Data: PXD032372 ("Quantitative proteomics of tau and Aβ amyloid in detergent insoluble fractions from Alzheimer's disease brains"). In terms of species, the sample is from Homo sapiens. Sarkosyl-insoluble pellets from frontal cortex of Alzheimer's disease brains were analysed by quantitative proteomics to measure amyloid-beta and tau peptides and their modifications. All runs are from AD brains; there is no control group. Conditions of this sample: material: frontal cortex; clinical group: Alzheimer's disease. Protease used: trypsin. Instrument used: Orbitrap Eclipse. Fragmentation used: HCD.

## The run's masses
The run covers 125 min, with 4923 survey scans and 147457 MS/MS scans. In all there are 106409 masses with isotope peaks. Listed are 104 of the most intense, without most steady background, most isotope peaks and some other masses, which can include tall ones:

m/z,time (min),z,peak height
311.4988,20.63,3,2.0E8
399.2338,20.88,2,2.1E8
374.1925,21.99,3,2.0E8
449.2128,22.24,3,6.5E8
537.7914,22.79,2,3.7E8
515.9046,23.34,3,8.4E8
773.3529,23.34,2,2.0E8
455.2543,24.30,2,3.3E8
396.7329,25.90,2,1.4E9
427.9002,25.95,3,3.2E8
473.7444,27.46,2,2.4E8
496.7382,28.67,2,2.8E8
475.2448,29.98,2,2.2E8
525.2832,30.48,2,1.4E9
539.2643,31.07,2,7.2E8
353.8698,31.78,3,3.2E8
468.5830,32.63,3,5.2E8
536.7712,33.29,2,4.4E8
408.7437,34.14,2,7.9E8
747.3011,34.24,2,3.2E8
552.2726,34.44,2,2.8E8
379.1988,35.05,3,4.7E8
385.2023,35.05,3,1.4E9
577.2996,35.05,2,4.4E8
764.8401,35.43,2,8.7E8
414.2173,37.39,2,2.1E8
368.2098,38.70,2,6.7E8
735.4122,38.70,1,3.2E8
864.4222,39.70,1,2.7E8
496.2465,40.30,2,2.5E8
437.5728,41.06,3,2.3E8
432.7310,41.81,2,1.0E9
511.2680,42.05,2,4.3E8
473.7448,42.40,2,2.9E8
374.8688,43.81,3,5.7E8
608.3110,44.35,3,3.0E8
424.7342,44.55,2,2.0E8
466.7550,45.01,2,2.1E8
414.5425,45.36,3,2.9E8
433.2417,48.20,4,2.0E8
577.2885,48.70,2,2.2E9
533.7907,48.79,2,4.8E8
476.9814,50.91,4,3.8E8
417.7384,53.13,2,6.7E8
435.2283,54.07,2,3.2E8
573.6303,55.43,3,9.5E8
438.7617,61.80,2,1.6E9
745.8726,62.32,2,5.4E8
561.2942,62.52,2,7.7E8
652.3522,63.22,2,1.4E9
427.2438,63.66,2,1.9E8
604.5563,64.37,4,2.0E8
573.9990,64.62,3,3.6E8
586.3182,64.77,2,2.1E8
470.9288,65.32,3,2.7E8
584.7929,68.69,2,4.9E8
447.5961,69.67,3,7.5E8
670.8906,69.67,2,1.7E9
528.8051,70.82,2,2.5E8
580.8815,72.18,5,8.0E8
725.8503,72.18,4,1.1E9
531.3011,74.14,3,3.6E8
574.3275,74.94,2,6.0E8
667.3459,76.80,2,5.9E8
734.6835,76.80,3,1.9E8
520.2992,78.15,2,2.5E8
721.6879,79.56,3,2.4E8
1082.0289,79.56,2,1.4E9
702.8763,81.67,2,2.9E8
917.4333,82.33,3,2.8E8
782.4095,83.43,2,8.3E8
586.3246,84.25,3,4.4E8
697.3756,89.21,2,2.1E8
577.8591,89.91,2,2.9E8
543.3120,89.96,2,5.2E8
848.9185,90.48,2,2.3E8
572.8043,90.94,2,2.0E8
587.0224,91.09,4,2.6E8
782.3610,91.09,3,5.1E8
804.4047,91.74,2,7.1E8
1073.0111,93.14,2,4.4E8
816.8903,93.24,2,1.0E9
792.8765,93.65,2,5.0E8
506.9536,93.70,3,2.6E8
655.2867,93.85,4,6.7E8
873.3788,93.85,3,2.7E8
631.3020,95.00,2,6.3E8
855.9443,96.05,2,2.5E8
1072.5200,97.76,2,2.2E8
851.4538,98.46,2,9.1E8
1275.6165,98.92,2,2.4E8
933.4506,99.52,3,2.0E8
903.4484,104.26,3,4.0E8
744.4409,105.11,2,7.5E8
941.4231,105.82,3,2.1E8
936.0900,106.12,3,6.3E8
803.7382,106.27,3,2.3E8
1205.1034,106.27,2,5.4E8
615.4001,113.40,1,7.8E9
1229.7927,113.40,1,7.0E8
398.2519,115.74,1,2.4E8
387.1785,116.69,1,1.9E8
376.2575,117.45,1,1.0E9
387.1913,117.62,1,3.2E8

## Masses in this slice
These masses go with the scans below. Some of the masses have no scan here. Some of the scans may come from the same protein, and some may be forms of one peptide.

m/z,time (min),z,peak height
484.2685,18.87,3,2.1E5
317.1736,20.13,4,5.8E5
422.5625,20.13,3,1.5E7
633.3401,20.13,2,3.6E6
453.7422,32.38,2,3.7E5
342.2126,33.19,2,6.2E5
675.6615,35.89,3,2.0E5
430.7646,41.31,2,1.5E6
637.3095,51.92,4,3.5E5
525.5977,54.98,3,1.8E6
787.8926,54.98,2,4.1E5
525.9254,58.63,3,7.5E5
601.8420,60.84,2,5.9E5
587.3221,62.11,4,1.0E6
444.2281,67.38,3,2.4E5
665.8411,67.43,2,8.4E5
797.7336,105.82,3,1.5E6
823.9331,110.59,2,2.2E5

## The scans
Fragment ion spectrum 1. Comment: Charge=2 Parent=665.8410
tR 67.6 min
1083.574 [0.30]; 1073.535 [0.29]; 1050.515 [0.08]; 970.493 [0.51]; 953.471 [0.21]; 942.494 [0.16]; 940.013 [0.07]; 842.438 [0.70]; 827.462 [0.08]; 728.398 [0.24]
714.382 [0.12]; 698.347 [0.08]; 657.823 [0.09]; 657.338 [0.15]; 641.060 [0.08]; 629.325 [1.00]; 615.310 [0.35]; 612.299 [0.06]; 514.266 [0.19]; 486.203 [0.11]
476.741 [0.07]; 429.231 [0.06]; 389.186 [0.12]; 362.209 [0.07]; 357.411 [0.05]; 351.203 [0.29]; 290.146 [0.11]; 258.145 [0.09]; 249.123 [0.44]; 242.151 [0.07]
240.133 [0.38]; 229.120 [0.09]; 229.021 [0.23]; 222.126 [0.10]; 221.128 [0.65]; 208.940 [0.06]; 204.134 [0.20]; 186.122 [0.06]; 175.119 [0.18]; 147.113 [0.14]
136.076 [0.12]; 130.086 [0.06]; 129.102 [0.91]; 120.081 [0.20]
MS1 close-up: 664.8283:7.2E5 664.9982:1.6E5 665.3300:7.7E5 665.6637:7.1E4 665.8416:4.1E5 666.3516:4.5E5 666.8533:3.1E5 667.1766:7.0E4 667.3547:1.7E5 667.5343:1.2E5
Fragment assignments: imm(F) 120.081; y1-H2O 129.102; y1-NH3 130.086; imm(Y) 136.076; y1 147.113; y2-H2O 186.122; y2 204.134; b2-H2O 240.133; b2 258.145; y3 351.203; b3 389.186; b4-H2O 486.203; y4 514.266; y5 615.310; y6 714.382; y7 827.462; y8 942.494; y9 1073.535
Peptide candidates:
- EKMDLVTYFGK (very strong)

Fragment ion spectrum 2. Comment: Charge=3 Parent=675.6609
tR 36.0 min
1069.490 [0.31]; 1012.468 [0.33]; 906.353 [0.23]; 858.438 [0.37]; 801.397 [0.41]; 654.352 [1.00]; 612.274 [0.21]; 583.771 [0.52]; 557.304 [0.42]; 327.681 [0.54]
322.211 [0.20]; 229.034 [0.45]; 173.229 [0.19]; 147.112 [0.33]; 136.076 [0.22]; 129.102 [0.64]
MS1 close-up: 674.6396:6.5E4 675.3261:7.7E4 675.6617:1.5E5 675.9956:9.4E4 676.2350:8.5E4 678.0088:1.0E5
Fragment assignments: y6++ 327.681; y5 557.304; y12++ 583.771; y13++ 612.274; y6 654.352; b9 801.397; b10 858.438; y10 1012.468; y11 1069.490
Peptide candidates:
- KSSEGGVGVGPGGGDEPPTSPR picked at isotope +1 (strong)

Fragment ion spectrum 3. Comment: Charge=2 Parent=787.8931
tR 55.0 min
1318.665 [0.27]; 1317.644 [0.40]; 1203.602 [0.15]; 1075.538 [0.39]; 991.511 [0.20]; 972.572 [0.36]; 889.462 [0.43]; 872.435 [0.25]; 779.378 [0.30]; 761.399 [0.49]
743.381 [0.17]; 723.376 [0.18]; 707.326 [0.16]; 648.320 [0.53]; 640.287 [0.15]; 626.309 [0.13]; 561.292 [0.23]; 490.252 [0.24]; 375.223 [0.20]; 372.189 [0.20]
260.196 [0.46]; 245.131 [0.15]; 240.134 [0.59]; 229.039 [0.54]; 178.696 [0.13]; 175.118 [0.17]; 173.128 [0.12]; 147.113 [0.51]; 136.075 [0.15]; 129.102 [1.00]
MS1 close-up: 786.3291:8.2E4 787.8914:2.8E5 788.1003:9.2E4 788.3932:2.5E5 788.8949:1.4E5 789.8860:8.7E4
Fragment assignments: y1-H2O 129.102; y1 147.113; b2-H2O 240.134; y2 260.196; b3 372.189; y3 375.223; y4 490.252; y5 561.292; y6 648.320; y12++ 723.376; y7-H2O 743.381; y7 761.399; prec-NH3++ 779.378; y8-NH3 872.435; y8 889.462; y9 1075.538; y10 1203.602; y11 1317.644
Peptide candidates:
- EKNQWQLSADDLK (very strong)

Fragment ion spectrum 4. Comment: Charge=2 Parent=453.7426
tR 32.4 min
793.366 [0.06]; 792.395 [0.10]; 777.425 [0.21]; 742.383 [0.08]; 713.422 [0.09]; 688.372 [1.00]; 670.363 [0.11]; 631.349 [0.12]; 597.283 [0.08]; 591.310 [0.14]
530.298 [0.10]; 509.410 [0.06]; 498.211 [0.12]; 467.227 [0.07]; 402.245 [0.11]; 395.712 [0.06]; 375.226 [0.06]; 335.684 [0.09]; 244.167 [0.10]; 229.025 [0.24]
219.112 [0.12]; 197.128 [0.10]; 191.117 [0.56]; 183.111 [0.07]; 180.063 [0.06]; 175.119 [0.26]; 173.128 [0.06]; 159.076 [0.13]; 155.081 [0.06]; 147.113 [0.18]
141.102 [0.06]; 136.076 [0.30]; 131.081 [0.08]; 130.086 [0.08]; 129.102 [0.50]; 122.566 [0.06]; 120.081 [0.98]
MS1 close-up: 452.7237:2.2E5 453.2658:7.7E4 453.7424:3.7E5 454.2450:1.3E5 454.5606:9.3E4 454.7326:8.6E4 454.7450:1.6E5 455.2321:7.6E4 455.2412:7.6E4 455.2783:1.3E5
Fragment assignments: imm(F) 120.081; internal-GT-CO 131.081; internal-GT 159.076; y1 175.119; a2 191.117; b2 219.112; y6-H2O++ 335.684; y3 402.245; y4 530.298; y5 631.349; y6-H2O 670.363; y6 688.372
Peptide candidates:
- AFGTQINR (very strong)

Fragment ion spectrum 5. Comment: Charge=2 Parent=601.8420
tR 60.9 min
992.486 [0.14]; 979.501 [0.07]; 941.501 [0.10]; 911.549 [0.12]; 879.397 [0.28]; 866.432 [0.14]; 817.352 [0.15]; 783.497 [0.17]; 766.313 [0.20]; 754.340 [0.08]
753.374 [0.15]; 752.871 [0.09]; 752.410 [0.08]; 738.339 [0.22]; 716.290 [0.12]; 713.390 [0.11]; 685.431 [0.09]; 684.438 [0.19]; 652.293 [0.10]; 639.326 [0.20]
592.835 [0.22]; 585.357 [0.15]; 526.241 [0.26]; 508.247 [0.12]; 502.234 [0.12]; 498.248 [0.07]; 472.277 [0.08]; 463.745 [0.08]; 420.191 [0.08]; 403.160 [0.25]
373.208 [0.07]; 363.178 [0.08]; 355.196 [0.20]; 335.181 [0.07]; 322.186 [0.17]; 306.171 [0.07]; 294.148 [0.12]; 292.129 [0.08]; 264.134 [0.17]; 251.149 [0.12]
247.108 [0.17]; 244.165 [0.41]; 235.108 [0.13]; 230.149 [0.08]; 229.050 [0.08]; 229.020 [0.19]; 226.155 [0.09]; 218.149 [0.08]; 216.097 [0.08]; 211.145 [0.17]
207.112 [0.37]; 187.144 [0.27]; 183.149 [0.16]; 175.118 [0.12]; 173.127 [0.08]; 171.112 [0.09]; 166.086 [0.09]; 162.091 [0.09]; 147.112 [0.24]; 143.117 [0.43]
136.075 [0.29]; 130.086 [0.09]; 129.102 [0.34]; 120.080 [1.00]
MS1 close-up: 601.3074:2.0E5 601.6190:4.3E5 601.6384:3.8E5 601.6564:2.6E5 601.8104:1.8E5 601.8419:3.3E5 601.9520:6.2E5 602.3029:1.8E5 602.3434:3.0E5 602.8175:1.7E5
Fragment assignments: y1-H2O 129.102; y1-NH3 130.086; imm(Y) 136.075; y1 147.112; y2-H2O 226.155; y2 244.165; a2 264.134; b2 292.129; y3-H2O 355.196; y3 373.208; b3-NH3 403.160; b3 420.191; y4 472.277; b4-NH3 502.234; y5 585.357; prec-H2O++ 592.835; y6 684.438; b6-H2O 713.390; y7 783.497; y8 911.549; b8-H2O 941.501
Peptide candidates:
- QYQVVLVEPK (very strong)

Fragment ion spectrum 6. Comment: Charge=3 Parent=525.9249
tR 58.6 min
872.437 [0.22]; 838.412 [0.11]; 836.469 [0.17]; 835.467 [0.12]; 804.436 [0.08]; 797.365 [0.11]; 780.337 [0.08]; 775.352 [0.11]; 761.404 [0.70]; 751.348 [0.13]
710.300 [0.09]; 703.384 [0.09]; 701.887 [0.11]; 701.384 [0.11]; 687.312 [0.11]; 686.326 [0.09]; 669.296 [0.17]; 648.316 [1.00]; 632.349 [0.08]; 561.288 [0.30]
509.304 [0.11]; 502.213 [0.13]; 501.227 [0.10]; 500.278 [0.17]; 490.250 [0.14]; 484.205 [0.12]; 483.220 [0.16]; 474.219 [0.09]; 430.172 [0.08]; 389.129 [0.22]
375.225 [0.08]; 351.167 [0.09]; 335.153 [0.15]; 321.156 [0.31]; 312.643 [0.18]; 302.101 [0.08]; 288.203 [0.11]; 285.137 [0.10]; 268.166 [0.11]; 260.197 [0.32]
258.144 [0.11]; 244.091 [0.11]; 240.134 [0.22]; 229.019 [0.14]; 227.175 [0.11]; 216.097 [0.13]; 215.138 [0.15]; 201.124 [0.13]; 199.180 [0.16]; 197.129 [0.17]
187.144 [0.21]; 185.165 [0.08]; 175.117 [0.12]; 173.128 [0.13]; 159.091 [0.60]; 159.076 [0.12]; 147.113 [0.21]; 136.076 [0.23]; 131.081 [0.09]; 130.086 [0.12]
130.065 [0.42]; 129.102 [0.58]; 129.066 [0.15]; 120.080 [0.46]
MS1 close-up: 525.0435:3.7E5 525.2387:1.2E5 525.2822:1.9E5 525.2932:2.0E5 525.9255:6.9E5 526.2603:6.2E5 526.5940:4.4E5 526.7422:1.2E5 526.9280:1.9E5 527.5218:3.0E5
Relative to scan 3, this peptide measures about 0.98 Da heavier. Shared peaks include that scan's y1, y2, y3, y4, y5, y6 and y7.
Fragment assignments: y1-H2O 129.102; y1-NH3 130.086; internal-SA-CO 131.081; y1 147.113; internal-SA 159.076; imm(W) 159.091; internal-LS-CO 173.128; internal-LS 201.124; internal-N(deam)Q-CO 216.097; b2-H2O 240.134; internal-N(deam)Q 244.091; b2 258.144; y2 260.197; internal-ADD 302.101; b5-H2O++ 335.153; y3 375.225; internal-SADD 389.129; internal-N(deam)QW 430.172; b4-H2O 483.220; b4-NH3 484.205; y4 490.250; b4 501.227; y5 561.288; y6 648.316; b5-H2O 669.296; b5 687.312; y7 761.404; b6-H2O 797.365; y8-NH3 872.437
Peptide candidates:
- EKN(deam)QWQLSADDLK (moderate)
- EKNQ(deam)WQLSADDLK (very weak)

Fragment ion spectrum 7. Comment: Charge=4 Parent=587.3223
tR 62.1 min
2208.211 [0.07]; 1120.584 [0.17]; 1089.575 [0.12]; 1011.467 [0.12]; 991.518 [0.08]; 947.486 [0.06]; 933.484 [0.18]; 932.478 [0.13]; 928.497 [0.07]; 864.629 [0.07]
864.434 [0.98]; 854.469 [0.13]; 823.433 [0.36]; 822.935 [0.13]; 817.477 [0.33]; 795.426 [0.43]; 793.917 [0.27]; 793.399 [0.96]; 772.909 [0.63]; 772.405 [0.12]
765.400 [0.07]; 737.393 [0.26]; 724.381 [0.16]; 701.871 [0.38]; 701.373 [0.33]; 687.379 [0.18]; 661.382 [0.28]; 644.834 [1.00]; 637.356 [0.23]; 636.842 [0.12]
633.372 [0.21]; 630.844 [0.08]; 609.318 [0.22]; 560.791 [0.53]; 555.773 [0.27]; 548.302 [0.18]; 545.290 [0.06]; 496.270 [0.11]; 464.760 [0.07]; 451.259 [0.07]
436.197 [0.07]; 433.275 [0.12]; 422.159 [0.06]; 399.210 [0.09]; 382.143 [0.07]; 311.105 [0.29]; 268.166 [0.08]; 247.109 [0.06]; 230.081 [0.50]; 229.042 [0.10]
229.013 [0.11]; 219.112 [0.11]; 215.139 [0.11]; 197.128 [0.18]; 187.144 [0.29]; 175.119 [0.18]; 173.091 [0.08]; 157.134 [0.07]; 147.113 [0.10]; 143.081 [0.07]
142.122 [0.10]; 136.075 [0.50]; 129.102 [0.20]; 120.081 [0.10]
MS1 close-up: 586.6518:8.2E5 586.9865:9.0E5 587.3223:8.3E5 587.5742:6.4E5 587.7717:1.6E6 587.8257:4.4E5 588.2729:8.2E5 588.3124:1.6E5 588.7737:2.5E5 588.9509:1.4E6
Fragment assignments: y1-H2O 129.102; y1 147.113; y4 433.275; y9-NH3++ 464.760; b9++ 496.270; y5 548.302; b10++ 560.791; b11++ 609.318; b12++ 644.834; y6 661.382; b13++ 701.373; b13++ isotope 701.871; b14++ 765.400; b15++ 793.917; y8 817.477; b8 854.469; y9-NH3 928.497; b9 991.518; b10 1120.584
Peptide candidates:
- RLEAELAAHEPAIQGVLDTGKK (very strong)

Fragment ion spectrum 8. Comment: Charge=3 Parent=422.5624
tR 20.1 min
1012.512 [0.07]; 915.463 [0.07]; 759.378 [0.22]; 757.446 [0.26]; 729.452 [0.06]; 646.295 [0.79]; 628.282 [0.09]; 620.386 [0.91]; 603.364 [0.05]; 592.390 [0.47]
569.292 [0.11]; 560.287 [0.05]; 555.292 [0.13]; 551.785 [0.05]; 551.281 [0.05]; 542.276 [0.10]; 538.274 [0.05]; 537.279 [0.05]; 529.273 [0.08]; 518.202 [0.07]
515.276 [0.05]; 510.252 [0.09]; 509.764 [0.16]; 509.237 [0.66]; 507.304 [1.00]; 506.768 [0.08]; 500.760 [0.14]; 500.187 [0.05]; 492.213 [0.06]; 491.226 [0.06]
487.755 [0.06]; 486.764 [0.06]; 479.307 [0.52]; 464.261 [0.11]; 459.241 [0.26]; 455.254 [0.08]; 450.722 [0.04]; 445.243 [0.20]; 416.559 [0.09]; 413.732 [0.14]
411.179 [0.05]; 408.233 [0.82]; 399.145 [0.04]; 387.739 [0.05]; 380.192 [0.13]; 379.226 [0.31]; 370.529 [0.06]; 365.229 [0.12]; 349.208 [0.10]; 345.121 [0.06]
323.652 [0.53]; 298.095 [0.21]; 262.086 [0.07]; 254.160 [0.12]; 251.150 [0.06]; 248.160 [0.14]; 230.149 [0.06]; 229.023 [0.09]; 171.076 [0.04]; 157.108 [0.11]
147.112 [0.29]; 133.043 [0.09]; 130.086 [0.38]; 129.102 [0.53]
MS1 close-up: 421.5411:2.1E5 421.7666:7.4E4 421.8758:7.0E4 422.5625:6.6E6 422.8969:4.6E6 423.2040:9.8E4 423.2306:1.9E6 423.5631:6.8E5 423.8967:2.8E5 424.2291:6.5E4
Fragment assignments: y1-H2O 129.102; y1-NH3 130.086; imm(C(cam)) 133.043; y1 147.112; y2-H2O 230.149; y2 248.160; internal-LH 251.150; b2 254.160; internal-C(cam)T 262.086; internal-HC(cam) 298.095; y5++ 323.652; y3 349.208; y10+++ 370.529; b7++ 379.226; y6++ 380.192; internal-HC(cam)T 399.145; b4 408.233; internal-LHC(cam) 411.179; prec-H2O+++ 416.559; b8-NH3++ 450.722; b8++ 459.241; a5 479.307; y4-H2O 491.226; y4-NH3 492.213; internal-HC(cam)TT 500.187; b9-H2O++ 500.760; y9++ 506.768; b5 507.304; y4 509.237; b9++ 509.764; b10-H2O++ 551.281; b10-H2O++ isotope 551.785; y10++ 555.292; b10++ 560.287; a6 592.390; b6-NH3 603.364; b6 620.386; y5-H2O 628.282; y5 646.295; a7 729.452; b7 757.446; y6 759.378; y8 915.463; y9 1012.512
Peptide candidates:
- RPPGVLHC(cam)TTK (very strong)

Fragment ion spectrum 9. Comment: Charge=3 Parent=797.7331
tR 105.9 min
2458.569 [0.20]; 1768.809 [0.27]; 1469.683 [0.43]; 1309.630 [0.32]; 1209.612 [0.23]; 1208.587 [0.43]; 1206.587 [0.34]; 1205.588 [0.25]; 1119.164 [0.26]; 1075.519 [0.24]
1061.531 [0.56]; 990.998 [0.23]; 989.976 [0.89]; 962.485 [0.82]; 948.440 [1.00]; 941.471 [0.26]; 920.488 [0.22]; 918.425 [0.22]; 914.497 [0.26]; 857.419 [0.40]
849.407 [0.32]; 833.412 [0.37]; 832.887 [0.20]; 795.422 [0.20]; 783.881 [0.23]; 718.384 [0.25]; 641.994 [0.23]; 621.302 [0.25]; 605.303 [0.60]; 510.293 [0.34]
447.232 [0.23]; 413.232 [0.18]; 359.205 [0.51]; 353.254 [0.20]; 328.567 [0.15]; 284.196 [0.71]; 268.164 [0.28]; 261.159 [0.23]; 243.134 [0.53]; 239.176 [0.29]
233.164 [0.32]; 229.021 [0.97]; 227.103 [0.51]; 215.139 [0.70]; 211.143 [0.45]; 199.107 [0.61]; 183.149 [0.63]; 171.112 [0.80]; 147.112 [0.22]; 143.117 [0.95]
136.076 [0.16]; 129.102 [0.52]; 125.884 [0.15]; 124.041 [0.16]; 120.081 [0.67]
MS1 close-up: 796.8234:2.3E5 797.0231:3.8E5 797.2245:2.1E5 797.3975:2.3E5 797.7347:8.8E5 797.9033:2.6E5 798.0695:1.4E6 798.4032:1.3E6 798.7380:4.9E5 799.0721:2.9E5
Fragment assignments: imm(F) 120.081; y1-H2O 129.102; imm(Y) 136.076; a2 143.117; y1 147.112; b2 171.112; internal-PL-CO 183.149; internal-EP-CO 199.107; internal-PL 211.143; internal-LE-CO 215.139; internal-EP 227.103; internal-FI-CO 233.164; internal-LE 243.134; internal-FI 261.159; internal-PLG 268.164; b3 284.196; b4 413.232; y3 447.232; b5 510.293; y5 605.303; y6 718.384; y7 833.412; y8 948.440; y17++ 989.976; y9 1061.531; y10 1208.587; y11 1309.630; y12 1469.683; y15 1768.809
Peptide candidates:
- GLLEPLGLEC(cam)TFIDDISAYHK (very strong)

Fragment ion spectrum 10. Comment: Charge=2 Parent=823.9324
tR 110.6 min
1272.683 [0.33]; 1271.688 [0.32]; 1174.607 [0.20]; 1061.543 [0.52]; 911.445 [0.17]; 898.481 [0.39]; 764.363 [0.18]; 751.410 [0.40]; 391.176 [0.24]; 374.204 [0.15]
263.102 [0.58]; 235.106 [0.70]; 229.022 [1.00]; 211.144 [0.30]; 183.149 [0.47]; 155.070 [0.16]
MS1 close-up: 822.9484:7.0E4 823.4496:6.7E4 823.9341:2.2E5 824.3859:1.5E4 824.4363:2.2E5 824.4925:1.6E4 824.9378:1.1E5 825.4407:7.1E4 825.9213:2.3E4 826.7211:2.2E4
Fragment assignments: internal-LP-CO 183.149; internal-LP 211.144; a2 235.106; b2 263.102; internal-PLY 374.204; internal-FGW 391.176; y6 751.410; y7 898.481; y8 1061.543; y10 1271.688; y10 isotope 1272.683
Peptide candidates:
- DFLPLYFGWFLTK (very strong)

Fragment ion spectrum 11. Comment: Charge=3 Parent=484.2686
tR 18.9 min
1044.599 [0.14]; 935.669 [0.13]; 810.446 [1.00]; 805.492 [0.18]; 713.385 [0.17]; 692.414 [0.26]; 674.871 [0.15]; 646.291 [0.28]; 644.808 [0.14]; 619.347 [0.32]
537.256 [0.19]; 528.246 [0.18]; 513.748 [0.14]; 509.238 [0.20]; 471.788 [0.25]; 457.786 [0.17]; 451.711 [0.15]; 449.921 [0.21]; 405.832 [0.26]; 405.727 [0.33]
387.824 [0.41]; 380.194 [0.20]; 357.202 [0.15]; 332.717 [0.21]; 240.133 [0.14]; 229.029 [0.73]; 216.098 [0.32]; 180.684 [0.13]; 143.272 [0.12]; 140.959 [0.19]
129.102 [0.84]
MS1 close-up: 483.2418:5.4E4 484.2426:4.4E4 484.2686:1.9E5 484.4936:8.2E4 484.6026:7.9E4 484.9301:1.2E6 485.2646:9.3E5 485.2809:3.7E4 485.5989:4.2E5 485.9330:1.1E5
Relative to scan 8, the neutral mass is about 185.12 Da heavier. Recurring here: scan 8's y4, y5 and y6++. Moved by the same mass, divided by the ion's charge: that scan's b5 to 692.414 (b7 here), b6 to 805.492 (b8 here), b7++ to 471.788 (b9++ here).
Fragment assignments: y1-H2O 129.102; y6++ 380.194; b9++ 471.788; y4 509.238; y5 646.291; b7 692.414; b8 805.492
Peptide candidates:
- GKRPPGVLHC(cam)TTK (moderate)

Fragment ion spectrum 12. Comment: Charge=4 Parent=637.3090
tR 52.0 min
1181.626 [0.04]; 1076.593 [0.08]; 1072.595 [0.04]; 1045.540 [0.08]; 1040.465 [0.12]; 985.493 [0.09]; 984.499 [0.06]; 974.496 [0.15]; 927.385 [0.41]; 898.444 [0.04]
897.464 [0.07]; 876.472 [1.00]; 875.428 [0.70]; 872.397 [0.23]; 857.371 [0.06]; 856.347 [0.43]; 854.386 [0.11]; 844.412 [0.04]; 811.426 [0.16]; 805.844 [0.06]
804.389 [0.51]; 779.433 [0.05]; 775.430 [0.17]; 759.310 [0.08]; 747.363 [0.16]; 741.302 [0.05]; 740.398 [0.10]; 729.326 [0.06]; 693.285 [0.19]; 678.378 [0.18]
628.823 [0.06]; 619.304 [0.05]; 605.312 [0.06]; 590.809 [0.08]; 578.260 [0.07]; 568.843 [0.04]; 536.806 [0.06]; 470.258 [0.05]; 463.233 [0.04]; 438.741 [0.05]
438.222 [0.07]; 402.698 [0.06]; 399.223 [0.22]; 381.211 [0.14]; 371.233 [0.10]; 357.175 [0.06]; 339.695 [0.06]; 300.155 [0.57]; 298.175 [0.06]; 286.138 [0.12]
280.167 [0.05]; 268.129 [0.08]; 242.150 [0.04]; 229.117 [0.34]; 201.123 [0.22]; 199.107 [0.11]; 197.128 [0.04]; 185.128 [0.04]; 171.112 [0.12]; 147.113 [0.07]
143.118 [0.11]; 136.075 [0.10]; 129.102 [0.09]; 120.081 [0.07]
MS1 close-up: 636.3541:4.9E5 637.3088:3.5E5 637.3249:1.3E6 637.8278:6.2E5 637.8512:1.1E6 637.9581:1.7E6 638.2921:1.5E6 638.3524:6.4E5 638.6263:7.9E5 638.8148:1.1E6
Fragment assignments: imm(F) 120.081; y1-H2O 129.102; y1 147.113; y11++ 590.809; y8 897.464; y9 984.499
Peptide candidates:
- HSSETFSSTTTVTPVSPSFAHNPK (weak)
Probable co-eluting peptide: DLAVAGPEM(ox)QVK (2+), giving b2 229.117; b3 300.155; b4 399.223; b5 470.258; y7 804.389; y8 875.428; y9 974.496; y10 1045.540

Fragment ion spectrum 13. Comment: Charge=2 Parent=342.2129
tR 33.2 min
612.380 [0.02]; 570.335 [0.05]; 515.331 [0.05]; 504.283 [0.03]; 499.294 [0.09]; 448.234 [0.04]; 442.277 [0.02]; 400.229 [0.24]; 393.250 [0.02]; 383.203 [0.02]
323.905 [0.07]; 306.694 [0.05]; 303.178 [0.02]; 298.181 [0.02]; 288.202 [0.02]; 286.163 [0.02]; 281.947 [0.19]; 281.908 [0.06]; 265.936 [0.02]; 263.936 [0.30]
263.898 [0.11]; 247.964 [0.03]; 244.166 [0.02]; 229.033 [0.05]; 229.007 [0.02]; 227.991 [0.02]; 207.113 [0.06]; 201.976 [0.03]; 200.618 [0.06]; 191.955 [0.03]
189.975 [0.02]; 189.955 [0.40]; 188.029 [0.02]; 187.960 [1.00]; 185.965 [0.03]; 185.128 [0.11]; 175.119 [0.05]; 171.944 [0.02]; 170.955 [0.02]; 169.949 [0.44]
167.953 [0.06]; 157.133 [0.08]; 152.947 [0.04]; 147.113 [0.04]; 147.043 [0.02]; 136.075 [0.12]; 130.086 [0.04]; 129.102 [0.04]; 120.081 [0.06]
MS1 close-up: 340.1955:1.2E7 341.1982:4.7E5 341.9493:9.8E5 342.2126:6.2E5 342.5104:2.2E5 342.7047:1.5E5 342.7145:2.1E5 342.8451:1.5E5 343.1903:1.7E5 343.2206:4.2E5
Fragment assignments: a2 157.133; y1 175.119; b2 185.128; y2 288.202; y6-NH3++ 298.181; y6++ 306.694; y4 442.277; y5 499.294; y6 612.380
Peptide candidates:
- ALGPGLR (strong)

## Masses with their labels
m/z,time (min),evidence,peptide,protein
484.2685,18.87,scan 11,GKRPPGVLHC(cam)TTK (uncertain),"CNP, if the peptide is right"
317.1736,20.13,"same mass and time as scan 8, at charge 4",RPPGVLHC(cam)TTK,CNP
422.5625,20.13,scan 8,RPPGVLHC(cam)TTK,CNP
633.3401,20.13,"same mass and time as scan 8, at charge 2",RPPGVLHC(cam)TTK,CNP
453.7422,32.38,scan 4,AFGTQINR,PRDM2
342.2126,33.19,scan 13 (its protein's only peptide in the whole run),ALGPGLR,PRSS56 (or a close relative) (rests on one peptide)
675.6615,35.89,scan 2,KSSEGGVGVGPGGGDEPPTSPR picked at isotope +1,IRS2
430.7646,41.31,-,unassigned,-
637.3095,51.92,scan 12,HSSETFSSTTTVTPVSPSFAHNPK (uncertain),"IRS2, if the peptide is right"
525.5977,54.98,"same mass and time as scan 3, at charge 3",EKNQWQLSADDLK,CNP
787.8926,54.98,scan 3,EKNQWQLSADDLK,CNP
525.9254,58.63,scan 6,EKN(deam)QWQLSADDLK (site uncertain),CNP
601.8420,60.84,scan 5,QYQVVLVEPK,CNP
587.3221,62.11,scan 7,RLEAELAAHEPAIQGVLDTGKK,SPTAN1
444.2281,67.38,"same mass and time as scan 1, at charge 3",EKMDLVTYFGK,CNP
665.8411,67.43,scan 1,EKMDLVTYFGK,CNP
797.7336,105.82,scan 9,GLLEPLGLEC(cam)TFIDDISAYHK,PADI2
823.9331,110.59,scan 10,DFLPLYFGWFLTK,CNP

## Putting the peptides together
- Scans 1, 3, 5, 6, 8 and 10: 5 peptides of 2',3'-cyclic-nucleotide 3'-phosphodiesterase (CNP, P09543). These scans cover residues 142-151, 163-175, 184-196 and 234-255 of its 421 residues. Scan 11 may belong here too.